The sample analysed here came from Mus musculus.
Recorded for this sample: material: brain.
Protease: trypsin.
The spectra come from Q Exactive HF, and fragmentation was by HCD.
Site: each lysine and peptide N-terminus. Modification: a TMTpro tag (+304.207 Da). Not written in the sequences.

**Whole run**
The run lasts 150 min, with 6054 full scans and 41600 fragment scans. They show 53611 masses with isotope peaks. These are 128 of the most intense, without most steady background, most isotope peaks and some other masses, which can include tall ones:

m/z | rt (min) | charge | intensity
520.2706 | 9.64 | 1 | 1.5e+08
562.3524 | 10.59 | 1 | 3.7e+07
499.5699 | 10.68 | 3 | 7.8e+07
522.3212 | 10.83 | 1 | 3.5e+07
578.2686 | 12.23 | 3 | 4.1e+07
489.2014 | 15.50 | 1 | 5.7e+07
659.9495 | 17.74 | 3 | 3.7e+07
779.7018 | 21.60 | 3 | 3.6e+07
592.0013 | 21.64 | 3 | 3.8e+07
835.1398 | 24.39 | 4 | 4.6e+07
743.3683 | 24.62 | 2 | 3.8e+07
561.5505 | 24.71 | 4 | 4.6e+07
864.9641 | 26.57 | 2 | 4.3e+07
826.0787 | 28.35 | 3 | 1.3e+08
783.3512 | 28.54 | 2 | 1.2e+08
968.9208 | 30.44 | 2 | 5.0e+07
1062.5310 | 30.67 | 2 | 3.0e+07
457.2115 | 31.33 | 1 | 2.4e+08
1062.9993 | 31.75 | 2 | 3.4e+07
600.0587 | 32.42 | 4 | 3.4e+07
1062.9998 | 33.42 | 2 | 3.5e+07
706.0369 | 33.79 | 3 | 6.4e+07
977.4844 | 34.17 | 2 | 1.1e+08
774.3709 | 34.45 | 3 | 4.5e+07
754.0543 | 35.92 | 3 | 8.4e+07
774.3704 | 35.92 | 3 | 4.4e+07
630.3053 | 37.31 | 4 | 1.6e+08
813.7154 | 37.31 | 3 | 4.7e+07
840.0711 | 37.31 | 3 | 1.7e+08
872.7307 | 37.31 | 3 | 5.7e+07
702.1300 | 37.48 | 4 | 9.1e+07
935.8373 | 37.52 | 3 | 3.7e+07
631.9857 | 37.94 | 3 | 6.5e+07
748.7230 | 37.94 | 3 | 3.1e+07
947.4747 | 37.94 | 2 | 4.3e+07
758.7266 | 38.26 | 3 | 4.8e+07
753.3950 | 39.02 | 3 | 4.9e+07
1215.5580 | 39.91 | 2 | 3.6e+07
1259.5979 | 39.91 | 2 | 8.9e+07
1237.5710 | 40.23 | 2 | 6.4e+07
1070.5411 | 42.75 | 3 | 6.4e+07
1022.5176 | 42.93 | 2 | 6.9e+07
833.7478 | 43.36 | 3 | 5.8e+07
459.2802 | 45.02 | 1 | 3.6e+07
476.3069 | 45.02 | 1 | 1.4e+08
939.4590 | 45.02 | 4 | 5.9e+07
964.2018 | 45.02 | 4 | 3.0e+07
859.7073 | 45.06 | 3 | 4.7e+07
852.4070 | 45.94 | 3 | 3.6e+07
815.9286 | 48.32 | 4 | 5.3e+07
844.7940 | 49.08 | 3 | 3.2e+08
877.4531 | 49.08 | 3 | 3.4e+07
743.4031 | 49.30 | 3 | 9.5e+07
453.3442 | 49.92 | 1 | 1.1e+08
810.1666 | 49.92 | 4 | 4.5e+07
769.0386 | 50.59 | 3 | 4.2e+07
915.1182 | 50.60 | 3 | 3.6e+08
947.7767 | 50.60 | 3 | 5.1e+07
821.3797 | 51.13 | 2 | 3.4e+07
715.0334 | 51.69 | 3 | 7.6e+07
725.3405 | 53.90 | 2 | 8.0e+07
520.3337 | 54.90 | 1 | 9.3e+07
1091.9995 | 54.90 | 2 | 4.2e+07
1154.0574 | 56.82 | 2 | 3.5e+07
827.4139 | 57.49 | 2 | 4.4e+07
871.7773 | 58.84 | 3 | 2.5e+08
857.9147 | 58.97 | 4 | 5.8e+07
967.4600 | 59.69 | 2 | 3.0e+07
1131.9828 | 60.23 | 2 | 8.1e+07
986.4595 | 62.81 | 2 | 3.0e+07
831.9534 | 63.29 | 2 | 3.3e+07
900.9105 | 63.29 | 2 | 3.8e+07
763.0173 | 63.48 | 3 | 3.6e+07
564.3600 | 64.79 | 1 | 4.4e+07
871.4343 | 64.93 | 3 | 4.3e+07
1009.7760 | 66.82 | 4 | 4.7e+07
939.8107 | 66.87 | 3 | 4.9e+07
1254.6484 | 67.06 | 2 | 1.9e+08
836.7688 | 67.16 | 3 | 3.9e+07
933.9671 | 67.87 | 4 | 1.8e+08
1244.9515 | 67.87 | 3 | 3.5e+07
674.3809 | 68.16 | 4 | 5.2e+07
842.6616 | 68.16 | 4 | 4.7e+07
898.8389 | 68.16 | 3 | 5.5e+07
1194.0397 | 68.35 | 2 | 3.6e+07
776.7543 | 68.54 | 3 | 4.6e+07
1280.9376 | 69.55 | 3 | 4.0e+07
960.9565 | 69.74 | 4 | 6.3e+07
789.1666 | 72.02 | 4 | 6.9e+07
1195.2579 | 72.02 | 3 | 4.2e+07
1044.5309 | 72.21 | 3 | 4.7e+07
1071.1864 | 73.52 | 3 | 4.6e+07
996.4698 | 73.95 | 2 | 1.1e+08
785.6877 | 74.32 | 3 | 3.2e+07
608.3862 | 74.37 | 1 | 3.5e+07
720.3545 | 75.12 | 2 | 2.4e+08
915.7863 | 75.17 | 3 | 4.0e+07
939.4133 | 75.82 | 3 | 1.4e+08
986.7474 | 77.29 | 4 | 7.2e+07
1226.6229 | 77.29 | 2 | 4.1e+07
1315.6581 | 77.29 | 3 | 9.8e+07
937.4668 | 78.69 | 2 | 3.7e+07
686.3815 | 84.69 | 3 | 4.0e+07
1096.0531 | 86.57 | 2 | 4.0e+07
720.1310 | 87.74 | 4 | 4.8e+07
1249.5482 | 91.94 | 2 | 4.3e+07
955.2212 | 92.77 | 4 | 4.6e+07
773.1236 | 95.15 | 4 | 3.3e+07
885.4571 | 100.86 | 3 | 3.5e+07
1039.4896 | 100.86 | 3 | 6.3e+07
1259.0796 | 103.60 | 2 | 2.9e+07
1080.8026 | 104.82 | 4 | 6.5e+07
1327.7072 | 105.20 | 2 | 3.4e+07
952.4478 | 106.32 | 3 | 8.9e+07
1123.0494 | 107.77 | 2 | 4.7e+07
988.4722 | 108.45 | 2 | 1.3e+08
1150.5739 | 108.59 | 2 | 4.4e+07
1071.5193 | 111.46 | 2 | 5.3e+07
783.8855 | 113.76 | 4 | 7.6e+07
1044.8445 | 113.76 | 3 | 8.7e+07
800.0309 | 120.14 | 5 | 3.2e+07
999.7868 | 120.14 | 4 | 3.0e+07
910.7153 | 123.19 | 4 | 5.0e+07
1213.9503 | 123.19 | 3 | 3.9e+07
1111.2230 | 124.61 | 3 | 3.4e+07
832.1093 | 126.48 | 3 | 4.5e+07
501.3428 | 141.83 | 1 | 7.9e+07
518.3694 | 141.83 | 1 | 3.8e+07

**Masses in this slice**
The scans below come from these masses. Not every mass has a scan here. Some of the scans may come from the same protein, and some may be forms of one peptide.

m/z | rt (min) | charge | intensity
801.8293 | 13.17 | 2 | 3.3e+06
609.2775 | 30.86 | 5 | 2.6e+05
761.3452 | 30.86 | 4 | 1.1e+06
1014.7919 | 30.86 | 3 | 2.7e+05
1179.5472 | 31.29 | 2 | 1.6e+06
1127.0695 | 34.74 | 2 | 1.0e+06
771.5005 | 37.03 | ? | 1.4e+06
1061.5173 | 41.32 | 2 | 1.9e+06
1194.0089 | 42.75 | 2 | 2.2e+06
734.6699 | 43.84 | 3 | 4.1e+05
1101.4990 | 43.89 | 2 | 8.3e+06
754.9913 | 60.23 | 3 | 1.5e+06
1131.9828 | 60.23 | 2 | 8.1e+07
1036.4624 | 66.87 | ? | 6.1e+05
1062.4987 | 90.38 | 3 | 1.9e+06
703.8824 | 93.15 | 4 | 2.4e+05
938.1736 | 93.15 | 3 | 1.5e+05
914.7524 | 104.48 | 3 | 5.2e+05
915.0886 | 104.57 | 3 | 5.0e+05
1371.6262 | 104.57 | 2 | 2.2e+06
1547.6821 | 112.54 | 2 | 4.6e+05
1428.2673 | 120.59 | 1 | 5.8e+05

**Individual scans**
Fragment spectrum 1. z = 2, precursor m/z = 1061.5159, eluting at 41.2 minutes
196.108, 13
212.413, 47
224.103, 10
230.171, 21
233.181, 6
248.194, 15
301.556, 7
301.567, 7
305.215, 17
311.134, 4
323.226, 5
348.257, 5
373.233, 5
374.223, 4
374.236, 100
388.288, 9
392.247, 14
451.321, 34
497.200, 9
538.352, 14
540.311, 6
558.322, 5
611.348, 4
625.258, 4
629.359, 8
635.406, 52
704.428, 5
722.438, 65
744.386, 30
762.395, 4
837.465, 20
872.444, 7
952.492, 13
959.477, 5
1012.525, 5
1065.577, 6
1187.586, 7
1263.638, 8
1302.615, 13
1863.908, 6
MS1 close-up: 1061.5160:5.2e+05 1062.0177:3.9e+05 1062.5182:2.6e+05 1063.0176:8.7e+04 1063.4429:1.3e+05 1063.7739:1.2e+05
Peak assignments: 722.44 = y4 | 635.41 = y3 | 451.32 = y1 | 744.39 = b5-H3PO4 | 837.47 = y5 | 305.22 = intact tag | 538.35 = y2 | 392.25 = b1 | 952.49 = y6 | 1302.62 = b10-H3PO4 | 629.36 = b4-H3PO4 | 1263.64 = y9-NH3 | 872.44 = b6-H3PO4 | 1187.59 = b9-H3PO4 | 1065.58 = y7 | 558.32 = b3-H3PO4 | 704.43 = y4-H2O | 959.48 = b7-H3PO4 | 1012.53 = precursor-H3PO4 2+
First choice: SPS[Phospho]ADQSLDDSPSK
Conf.: 65%
Competing matches: S[Phospho]PSADQSLDDSPSK (prob. 30%)
Positional isomers that this scan does not fully resolve.
From: Potassium voltage-gated channel subfamily KQT member 2 (Kcnq2, Q9Z351)

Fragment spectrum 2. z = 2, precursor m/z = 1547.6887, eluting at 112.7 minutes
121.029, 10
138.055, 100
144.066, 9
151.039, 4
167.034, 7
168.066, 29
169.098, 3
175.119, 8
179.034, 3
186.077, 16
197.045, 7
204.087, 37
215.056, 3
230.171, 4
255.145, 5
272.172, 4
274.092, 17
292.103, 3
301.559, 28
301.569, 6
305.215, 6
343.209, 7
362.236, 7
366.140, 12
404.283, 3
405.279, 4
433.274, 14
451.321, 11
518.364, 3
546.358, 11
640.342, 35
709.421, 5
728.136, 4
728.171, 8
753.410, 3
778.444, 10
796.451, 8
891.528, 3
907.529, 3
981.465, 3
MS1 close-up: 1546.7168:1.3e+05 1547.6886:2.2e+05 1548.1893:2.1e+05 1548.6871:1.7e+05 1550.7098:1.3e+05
Peak assignments: 640.34 = y6 | 433.27 = b2 | 546.36 = b3 | 778.44 = b5-H2O | 175.12 = y1 | 796.45 = b5 | 362.24 = b1 | 343.21 = y3 | 305.22 = intact tag | 709.42 = b4 | 255.15 = y2-NH3 | 272.17 = y2 | 405.28 = a2 | 981.47 = y9 | 518.36 = a3 | 891.53 = b6-H2O
First choice: GAIYSIPIS[Phospho]EDGGGGSST[Phospho]PEDPAEAPR
Conf.: 20%
Competing matches: GAIYSIPISEDGGGGSS[Phospho]T[Phospho]PEDPAEAPR (prob. 10%); GAIYSIPISEDGGGGS[Phospho]ST[Phospho]PEDPAEAPR (prob. 10%); GAIYSIPIS[Phospho]EDGGGGSS[Phospho]TPEDPAEAPR (prob. 10%)
Positional isomers that this scan does not fully resolve.
From: Brevican core protein (Bcan, Q61361), if the peptide is right

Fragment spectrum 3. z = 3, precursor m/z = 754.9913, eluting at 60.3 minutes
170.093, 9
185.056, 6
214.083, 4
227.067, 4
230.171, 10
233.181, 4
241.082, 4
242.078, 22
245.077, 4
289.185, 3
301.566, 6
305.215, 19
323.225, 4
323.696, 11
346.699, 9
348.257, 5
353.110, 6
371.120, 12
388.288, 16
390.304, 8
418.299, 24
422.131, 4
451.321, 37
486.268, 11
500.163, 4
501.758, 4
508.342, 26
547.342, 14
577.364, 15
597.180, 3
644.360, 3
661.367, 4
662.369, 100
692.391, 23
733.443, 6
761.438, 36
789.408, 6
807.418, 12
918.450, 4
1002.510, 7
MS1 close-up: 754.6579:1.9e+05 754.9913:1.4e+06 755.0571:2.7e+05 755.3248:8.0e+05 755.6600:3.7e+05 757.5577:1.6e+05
Peak assignments: 662.37 = b3 | 451.32 = y1 | 761.44 = b4 | 508.34 = y2 | 418.30 = b1 | 692.39 = y4-H3PO4 | 305.22 = intact tag | 577.36 = y3-H3PO4 | 547.34 = b2 | 807.42 = y5-H3PO4 | 346.70 = y4-H3PO4 2+ | 390.30 = a1 | 1002.51 = b7-H3PO4 | 733.44 = a4 | 245.08 = internal-ED | 227.07 = internal-ED-H2O | 644.36 = b3-H2O | 289.19 = y3-H3PO4 2+
First choice: IEDVGS[Phospho]DEEDDS[Phospho]GK
Conf.: 99%
From: Heat shock protein HSP 90-beta (Hsp90ab1, P11499)

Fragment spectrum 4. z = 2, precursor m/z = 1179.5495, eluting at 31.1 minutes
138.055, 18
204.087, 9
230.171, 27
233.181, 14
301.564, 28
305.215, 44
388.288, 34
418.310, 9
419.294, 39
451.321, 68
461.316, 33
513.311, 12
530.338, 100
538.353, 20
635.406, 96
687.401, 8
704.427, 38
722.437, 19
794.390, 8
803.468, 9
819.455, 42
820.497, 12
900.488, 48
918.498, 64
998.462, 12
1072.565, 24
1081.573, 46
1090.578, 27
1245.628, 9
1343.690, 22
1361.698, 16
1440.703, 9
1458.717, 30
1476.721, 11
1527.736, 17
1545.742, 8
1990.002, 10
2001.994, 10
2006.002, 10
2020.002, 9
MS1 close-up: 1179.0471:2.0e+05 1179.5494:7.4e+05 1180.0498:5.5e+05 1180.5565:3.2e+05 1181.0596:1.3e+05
Peak assignments: 530.34 = b2-H3PO4 | 635.41 = y3 | 451.32 = y1 | 900.49 = b6-H3PO4 | 305.22 = intact tag | 819.46 = y5-H3PO4 | 704.43 = y4-H3PO4 | 461.32 = b1 | 1458.72 = b11-H3PO4 | 1343.69 = b10-H3PO4 | 538.35 = y2 | 998.46 = b6 | 794.39 = b4-H2O
First choice: RS[Phospho]PSADQSLDDS[Phospho]PSK
Conf.: 90%
Competing matches: RSPSADQS[Phospho]LDDS[Phospho]PSK (prob. 10%)
Positional isomers that this scan does not fully resolve.
From: Potassium voltage-gated channel subfamily KQT member 2 (Kcnq2, Q9Z351)

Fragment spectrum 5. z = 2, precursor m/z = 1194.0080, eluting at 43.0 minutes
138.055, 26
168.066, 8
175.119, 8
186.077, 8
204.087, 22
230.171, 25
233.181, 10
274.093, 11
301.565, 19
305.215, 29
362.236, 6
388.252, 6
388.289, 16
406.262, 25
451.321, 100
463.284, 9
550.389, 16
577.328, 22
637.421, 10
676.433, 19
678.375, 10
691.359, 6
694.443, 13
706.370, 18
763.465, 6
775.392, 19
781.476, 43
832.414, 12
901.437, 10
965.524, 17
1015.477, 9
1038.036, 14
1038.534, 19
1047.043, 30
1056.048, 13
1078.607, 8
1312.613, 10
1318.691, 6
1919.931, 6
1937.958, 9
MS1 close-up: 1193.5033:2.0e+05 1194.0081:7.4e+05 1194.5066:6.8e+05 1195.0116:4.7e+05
Peak assignments: 451.32 = y1 | 781.48 = y5 | 305.22 = intact tag | 406.26 = b1 | 577.33 = b3 | 676.43 = y4-H2O | 775.39 = b5-H3PO4 | 706.37 = b4 | 965.52 = y7-H3PO4 | 550.39 = y2 | 694.44 = y4 | 832.41 = b6-H3PO4 | 637.42 = y3 | 678.38 = a4 | 463.28 = b2 | 1078.61 = y8-H3PO4 | 763.47 = y5-H2O
First choice: TGNES[Phospho]GS[Phospho]NLS[Phospho]DSGSVK
Conf.: 85%
Competing matches: TGNES[Phospho]GS[Phospho]NLSDS[Phospho]GSVK (prob. 10%)
Positional isomers that this scan does not fully resolve.
From: CAP-Gly domain-containing linker protein 2 (Clip2, Q9Z0H8)

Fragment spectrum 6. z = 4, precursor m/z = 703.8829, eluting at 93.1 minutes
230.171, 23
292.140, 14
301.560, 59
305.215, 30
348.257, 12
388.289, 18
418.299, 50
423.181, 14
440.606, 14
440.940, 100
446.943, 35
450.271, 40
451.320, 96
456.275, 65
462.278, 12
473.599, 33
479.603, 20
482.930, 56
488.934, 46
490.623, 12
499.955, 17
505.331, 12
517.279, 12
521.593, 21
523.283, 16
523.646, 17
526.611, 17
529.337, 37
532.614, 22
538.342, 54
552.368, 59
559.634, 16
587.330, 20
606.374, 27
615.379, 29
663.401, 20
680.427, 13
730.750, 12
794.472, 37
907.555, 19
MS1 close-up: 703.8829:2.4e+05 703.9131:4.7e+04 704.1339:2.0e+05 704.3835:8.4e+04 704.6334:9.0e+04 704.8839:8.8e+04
Peak assignments: 451.32 = y1 | 552.37 = y2 | 418.30 = b1 | 794.47 = y4 | 305.22 = intact tag | 521.59 = b8 3+ | 663.40 = y3-NH3 | 587.33 = b5-H3PO4 2+ | 907.56 = y5 | 423.18 = internal-PGHM | 292.14 = internal-PGH | 680.43 = y3 | 505.33 = b2
First choice: ISS[Phospho]KS[Phospho]PGHMVILNQTK
Conf.: 90%
Competing matches: IS[Phospho]SKS[Phospho]PGHMVILNQTK (prob. 5%)
Positional isomers that this scan does not fully resolve.
From: SAFB-like transcription modulator (Sltm, Q8CH25)

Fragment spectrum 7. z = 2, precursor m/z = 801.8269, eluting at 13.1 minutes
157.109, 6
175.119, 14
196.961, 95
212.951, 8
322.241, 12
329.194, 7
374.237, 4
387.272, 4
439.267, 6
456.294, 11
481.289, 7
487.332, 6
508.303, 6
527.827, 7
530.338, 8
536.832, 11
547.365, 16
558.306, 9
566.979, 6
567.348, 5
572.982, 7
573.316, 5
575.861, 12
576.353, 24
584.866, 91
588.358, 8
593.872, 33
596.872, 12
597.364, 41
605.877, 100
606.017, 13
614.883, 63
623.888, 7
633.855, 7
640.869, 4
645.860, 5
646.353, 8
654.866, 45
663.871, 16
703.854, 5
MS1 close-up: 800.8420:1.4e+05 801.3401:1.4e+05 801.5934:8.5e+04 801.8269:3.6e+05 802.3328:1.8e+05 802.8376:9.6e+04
Peak assignments: -
First choice: unidentified

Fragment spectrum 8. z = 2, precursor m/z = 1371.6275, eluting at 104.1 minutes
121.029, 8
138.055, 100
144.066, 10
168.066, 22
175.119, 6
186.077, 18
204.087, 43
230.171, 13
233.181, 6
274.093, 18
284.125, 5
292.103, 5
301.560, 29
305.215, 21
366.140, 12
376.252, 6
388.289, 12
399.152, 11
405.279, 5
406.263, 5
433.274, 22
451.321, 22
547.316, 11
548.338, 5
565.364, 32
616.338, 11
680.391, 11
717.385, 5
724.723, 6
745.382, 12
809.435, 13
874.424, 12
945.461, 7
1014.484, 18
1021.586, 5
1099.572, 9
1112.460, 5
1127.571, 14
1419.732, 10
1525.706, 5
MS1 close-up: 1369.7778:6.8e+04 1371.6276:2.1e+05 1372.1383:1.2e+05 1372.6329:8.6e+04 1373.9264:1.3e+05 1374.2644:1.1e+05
Peak assignments: 565.36 = y2 | 433.27 = b1 | 451.32 = y1 | 305.22 = intact tag | 809.44 = y4 | 745.38 = b4-H3PO4 | 874.42 = b5-H3PO4 | 399.15 = internal-PGED | 680.39 = y3 | 616.34 = b3-H3PO4 | 547.32 = b2 | 1419.73 = y10 | 945.46 = b6-H3PO4 | 405.28 = a1 | 548.34 = y2-NH3 | 1112.46 = b7-H3PO4 | 1021.59 = y6 | 284.13 = internal-PGE
First choice: QNS[Phospho]EEAS[Phospho]LPGEDIVEDNK
Conf.: 99%
From: Potassium voltage-gated channel subfamily KQT member 2 (Kcnq2, Q9Z351)

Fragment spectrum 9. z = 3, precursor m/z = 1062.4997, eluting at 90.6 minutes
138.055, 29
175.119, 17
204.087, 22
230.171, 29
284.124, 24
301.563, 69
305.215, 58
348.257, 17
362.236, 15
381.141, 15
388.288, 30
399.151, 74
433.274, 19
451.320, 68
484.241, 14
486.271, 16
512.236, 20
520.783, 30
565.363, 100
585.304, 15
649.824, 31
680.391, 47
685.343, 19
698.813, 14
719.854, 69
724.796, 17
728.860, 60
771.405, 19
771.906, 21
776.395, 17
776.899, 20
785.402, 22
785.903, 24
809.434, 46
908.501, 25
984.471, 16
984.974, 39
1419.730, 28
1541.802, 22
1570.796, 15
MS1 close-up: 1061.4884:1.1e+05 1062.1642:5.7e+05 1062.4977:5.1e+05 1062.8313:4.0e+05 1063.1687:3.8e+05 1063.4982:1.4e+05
Peak assignments: 565.36 = y2 | 399.15 = internal-PGED | 451.32 = y1 | 305.22 = intact tag | 680.39 = y3 | 809.43 = y4 | 1419.73 = y10 | 908.50 = y5 | 284.12 = internal-PGE | 512.24 = internal-PGEDI | 433.27 = b2 | 486.27 = b7-H3PO4 2+ | 362.24 = b1 | 698.81 = b10-H3PO4 2+
First choice: GAAS[Phospho]RQNS[Phospho]EEASLPGEDIVEDNK at M+1
Conf.: 80%
Competing matches: GAAS[Phospho]RQNSEEAS[Phospho]LPGEDIVEDNK at M+1 (prob. 5%)
Positional isomers that this scan does not fully resolve.
From: Potassium voltage-gated channel subfamily KQT member 2 (Kcnq2, Q9Z351)

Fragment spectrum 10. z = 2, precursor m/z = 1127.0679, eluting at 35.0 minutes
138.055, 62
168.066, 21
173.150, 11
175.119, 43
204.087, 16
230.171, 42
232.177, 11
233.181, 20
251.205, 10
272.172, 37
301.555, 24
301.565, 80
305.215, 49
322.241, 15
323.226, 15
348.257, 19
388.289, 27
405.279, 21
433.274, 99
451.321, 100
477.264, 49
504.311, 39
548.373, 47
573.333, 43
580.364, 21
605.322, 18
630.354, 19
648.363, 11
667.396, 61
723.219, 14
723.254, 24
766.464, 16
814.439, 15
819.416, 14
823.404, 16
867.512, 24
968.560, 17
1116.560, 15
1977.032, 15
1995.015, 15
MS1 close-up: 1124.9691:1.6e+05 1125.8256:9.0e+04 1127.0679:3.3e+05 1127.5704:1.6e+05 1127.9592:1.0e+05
Peak assignments: 451.32 = y1 | 433.27 = b1 | 667.40 = y3 | 305.22 = intact tag | 573.33 = b3-H3PO4 | 504.31 = b2 | 867.51 = y5 | 580.36 = y2 | 405.28 = a1 | 630.35 = b4-H3PO4 | 968.56 = y6 | 766.46 = y4 | 1116.56 = b10-H3PO4 | 814.44 = b6-H3PO4
First choice: QAS[Phospho]GPSSSGAATTVSEK
Conf.: 35%
Competing matches: QASGPS[Phospho]SSGAATTVSEK (prob. 30%); QASGPSSS[Phospho]GAATTVSEK (prob. 15%); QASGPSS[Phospho]SGAATTVSEK (prob. 15%)
Positional isomers that this scan does not fully resolve.
From: CAP-Gly domain-containing linker protein 2 (Clip2, Q9Z0H8)

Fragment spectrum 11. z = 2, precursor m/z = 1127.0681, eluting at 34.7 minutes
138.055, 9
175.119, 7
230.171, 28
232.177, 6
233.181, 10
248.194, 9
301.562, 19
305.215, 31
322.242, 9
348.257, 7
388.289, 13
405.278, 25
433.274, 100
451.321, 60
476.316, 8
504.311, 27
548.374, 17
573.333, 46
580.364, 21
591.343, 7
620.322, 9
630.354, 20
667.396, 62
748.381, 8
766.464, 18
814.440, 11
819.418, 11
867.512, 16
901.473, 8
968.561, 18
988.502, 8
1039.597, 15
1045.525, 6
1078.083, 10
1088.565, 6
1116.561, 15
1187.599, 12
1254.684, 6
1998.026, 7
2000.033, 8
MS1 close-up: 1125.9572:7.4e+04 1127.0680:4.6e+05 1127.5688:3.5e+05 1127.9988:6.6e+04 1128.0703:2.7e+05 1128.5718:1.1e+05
Peak assignments: 433.27 = b1 | 667.40 = y3 | 451.32 = y1 | 573.33 = b3-H3PO4 | 305.22 = intact tag | 504.31 = b2 | 405.28 = a1 | 580.36 = y2 | 630.35 = b4-H3PO4 | 766.46 = y4 | 968.56 = y6 | 867.51 = y5 | 1039.60 = y7 | 1116.56 = b10-H3PO4 | 1187.60 = b11-H3PO4 | 814.44 = b6-H3PO4 | 1078.08 = precursor-H3PO4 2+ | 901.47 = b7-H3PO4 | 476.32 = a2 | 988.50 = b8-H3PO4 | 1045.53 = b9-H3PO4 | 1254.68 = y10
First choice: QAS[Phospho]GPSSSGAATTVSEK
Conf.: 45%
Competing matches: QASGPS[Phospho]SSGAATTVSEK (prob. 30%); QASGPSS[Phospho]SGAATTVSEK (prob. 20%)
Positional isomers that this scan does not fully resolve.
From: CAP-Gly domain-containing linker protein 2 (Clip2, Q9Z0H8)

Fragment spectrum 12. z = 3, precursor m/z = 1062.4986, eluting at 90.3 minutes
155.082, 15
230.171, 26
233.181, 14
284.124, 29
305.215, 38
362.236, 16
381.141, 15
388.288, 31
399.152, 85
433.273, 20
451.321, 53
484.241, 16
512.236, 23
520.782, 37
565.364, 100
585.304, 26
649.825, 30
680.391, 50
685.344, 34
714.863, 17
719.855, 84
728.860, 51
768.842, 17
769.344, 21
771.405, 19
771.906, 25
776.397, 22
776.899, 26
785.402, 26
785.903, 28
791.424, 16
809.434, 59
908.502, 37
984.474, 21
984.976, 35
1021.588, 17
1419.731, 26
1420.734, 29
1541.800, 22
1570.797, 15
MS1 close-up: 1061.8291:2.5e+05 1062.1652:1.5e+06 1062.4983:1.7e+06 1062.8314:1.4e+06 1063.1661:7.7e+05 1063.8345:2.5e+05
Peak assignments: 565.36 = y2 | 399.15 = internal-PGED | 809.43 = y4 | 451.32 = y1 | 680.39 = y3 | 305.22 = intact tag | 908.50 = y5 | 1420.73 = y10 iso1 | 284.12 = internal-PGE | 1419.73 = y10 | 512.24 = internal-PGEDI | 433.27 = b2 | 1021.59 = y6 | 362.24 = b1 | 791.42 = y4-H2O
First choice: GAAS[Phospho]RQNSEEAS[Phospho]LPGEDIVEDNK at M+1
Conf.: 35%
Competing matches: GAASRQNS[Phospho]EEAS[Phospho]LPGEDIVEDNK at M+1 (prob. 30%); GAAS[Phospho]RQNS[Phospho]EEASLPGEDIVEDNK at M+1 (prob. 20%)
Positional isomers that this scan does not fully resolve.
From: Potassium voltage-gated channel subfamily KQT member 2 (Kcnq2, Q9Z351)

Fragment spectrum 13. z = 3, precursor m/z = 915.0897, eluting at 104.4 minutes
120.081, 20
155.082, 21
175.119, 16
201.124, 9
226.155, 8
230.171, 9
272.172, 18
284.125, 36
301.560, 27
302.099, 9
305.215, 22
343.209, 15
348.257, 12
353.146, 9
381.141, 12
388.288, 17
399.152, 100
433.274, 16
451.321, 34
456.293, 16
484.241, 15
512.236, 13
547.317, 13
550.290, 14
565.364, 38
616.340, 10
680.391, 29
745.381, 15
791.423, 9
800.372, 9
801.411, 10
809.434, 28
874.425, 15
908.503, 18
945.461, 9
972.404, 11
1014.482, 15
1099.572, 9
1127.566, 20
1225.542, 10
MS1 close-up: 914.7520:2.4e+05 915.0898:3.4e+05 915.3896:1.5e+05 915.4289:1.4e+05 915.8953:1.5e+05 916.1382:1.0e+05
Peak assignments: 399.15 = internal-PGED | 565.36 = y2 | 284.13 = internal-PGE | 451.32 = y1 | 680.39 = y3 | 809.43 = y4 | 305.22 = intact tag | 908.50 = y5 | 433.27 = b1 | 874.43 = b5-H3PO4 | 745.38 = b4-H3PO4 | 512.24 = internal-PGEDI | 547.32 = b2 | 972.40 = b5 | 616.34 = b3-H3PO4 | 1225.54 = b8-H3PO4 | 302.10 = internal-GED | 791.42 = y4-H2O | 945.46 = b6-H3PO4
First choice: QNS[Phospho]EEAS[Phospho]LPGEDIVEDNK at M+1
Conf.: 99%
From: Potassium voltage-gated channel subfamily KQT member 2 (Kcnq2, Q9Z351)

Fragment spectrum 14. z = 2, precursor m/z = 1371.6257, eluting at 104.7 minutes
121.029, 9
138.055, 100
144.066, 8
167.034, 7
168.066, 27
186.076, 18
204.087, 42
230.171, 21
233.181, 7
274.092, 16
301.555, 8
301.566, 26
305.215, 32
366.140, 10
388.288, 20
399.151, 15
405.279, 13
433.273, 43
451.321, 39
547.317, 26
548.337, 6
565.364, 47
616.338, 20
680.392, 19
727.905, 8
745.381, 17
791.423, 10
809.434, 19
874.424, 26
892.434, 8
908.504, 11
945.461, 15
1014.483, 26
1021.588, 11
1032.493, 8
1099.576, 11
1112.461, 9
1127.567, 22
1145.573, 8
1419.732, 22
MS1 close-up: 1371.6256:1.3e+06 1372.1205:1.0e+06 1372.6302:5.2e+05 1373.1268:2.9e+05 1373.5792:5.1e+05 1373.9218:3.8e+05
The same precursor as scan 8. Shared peaks include that scan's b1, b2, y1, y2, y3, y4, y6 and y10.
Peak assignments: 565.36 = y2 | 433.27 = b1 | 451.32 = y1 | 305.22 = intact tag | 874.42 = b5-H3PO4 | 547.32 = b2 | 1419.73 = y10 | 616.34 = b3-H3PO4 | 680.39 = y3 | 809.43 = y4 | 745.38 = b4-H3PO4 | 399.15 = internal-PGED | 945.46 = b6-H3PO4 | 405.28 = a1 | 1021.59 = y6 | 908.50 = y5 | 791.42 = y4-H2O | 1112.46 = b7-H3PO4 | 548.34 = y2-NH3
First choice: QNS[Phospho]EEAS[Phospho]LPGEDIVEDNK
Conf.: 99%
From: Potassium voltage-gated channel subfamily KQT member 2 (Kcnq2, Q9Z351)

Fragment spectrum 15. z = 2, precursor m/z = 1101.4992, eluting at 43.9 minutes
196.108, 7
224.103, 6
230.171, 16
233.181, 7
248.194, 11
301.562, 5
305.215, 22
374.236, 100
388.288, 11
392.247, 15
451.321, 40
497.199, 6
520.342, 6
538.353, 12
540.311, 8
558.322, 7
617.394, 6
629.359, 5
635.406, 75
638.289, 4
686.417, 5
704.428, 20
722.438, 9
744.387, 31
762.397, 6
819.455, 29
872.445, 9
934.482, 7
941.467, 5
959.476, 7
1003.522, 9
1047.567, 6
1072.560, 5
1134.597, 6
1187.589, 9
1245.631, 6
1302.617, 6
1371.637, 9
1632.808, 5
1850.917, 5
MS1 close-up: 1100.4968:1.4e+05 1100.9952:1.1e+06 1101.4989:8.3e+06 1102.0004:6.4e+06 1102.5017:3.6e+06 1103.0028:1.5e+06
Relative to scan 4, the neutral mass is about 156.10 Da lighter. Recurring here: scan 4's y1, y2 and y3.
Peak assignments: 635.41 = y3 | 451.32 = y1 | 744.39 = b5-H3PO4 | 819.46 = y5-H3PO4 | 305.22 = intact tag | 704.43 = y4-H3PO4 | 538.35 = y2 | 1187.59 = b9-H3PO4 | 872.45 = b6-H3PO4 | 934.48 = y6-H3PO4 | 558.32 = b3-H3PO4 | 959.48 = b7-H3PO4 | 1047.57 = y7-H3PO4 | 1134.60 = y8-H3PO4 | 520.34 = y2-H2O | 1302.62 = b10-H3PO4 | 617.39 = y3-H2O | 629.36 = b4-H3PO4 | 1632.81 = y13-H3PO4 | 1072.56 = b8-H3PO4 | 638.29 = b3-H2O
First choice: S[Phospho]PSADQSLDDS[Phospho]PSK
Conf.: 95%
Competing matches: SPS[Phospho]ADQSLDDS[Phospho]PSK (prob. 5%)
Positional isomers that this scan does not fully resolve.
From: Potassium voltage-gated channel subfamily KQT member 2 (Kcnq2, Q9Z351)

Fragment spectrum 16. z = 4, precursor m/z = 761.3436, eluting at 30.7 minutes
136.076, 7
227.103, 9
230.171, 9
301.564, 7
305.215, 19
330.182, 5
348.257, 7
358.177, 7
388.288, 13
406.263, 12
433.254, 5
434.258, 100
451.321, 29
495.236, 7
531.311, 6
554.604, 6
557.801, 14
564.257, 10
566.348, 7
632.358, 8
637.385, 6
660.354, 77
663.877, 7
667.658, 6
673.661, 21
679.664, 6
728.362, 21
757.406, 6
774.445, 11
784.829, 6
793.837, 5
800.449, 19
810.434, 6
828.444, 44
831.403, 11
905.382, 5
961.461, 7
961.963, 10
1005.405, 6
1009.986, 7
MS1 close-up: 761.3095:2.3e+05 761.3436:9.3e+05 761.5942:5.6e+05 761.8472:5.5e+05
Peak assignments: 434.26 = b1 | 660.35 = b3 | 828.44 = b5 | 451.32 = y1 | 728.36 = y10-H3PO4 2+ | 800.45 = a5 | 305.22 = intact tag | 557.80 = y7-H3PO4 2+ | 406.26 = a1 | 774.45 = y4 | 227.10 = internal-PE | 632.36 = a3 | 566.35 = y2 | 136.08 = imm Y | 495.24 = internal-PPYH | 358.18 = internal-PPY | 757.41 = b4 | 531.31 = b2 | 637.39 = y3 | 810.43 = b5-H2O
First choice: EPEPAPPYHS[Phospho]PEDS[Phospho]RDHADK
Conf.: 85%
Competing matches: EPEPAPPY[Phospho]HSPEDS[Phospho]RDHADK (prob. 10%)
Positional isomers that this scan does not fully resolve.
From: Potassium voltage-gated channel subfamily KQT member 2 (Kcnq2, Q9Z351)

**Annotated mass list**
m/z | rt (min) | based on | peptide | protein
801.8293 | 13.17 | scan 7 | no label | -
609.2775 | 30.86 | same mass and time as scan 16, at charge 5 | EPEPAPPYHS[Phospho]PEDS[Phospho]RDHADK (site uncertain) | Kcnq2
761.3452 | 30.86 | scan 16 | EPEPAPPYHS[Phospho]PEDS[Phospho]RDHADK (site uncertain) | Kcnq2
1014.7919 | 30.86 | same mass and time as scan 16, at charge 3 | EPEPAPPYHS[Phospho]PEDS[Phospho]RDHADK (site uncertain) | Kcnq2
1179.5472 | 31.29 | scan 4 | RS[Phospho]PSADQSLDDS[Phospho]PSK (site uncertain) | Kcnq2
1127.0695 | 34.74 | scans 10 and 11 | QAS[Phospho]GPSSSGAATTVSEK (site uncertain) | Clip2
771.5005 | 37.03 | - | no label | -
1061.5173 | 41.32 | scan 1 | SPS[Phospho]ADQSLDDSPSK (site uncertain) | Kcnq2
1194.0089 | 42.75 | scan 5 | TGNES[Phospho]GS[Phospho]NLS[Phospho]DSGSVK (site uncertain) | Clip2
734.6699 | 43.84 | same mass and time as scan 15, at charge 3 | S[Phospho]PSADQSLDDS[Phospho]PSK (site uncertain) | Kcnq2
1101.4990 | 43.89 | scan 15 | S[Phospho]PSADQSLDDS[Phospho]PSK (site uncertain) | Kcnq2
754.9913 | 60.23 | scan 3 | IEDVGS[Phospho]DEEDDS[Phospho]GK | Hsp90ab1
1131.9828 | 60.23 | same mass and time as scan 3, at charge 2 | IEDVGS[Phospho]DEEDDS[Phospho]GK | Hsp90ab1
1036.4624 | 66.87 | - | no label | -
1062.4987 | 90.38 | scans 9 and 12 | GAAS[Phospho]RQNS[Phospho]EEASLPGEDIVEDNK at M+1 (site uncertain) | Kcnq2
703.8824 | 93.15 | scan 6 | ISS[Phospho]KS[Phospho]PGHMVILNQTK (site uncertain) | Sltm
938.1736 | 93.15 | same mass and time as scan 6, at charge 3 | ISS[Phospho]KS[Phospho]PGHMVILNQTK (site uncertain) | Sltm
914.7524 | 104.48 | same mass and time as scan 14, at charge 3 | QNS[Phospho]EEAS[Phospho]LPGEDIVEDNK | Kcnq2
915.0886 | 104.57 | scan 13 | QNS[Phospho]EEAS[Phospho]LPGEDIVEDNK at M+1 | Kcnq2
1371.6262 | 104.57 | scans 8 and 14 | QNS[Phospho]EEAS[Phospho]LPGEDIVEDNK | Kcnq2
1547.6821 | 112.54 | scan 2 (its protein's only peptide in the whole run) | GAIYSIPIS[Phospho]EDGGGGSST[Phospho]PEDPAEAPR (only a guess) | Bcan, if the peptide is right (rests on one peptide)
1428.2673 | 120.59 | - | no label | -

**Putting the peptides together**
- Scans 1, 4, 8, 9, 12, 13, 14, 15 and 16: 5 peptides of Potassium voltage-gated channel subfamily KQT member 2 (Kcnq2, Q9Z351). These scans cover residues 437-451, 472-494 and 672-691 of its 759 residues.
- Scans 5, 10 and 11: 2 peptides of CAP-Gly domain-containing linker protein 2 (Clip2, Q9Z0H8). These scans cover residues 48-64 and 199-214 of its 1047 residues.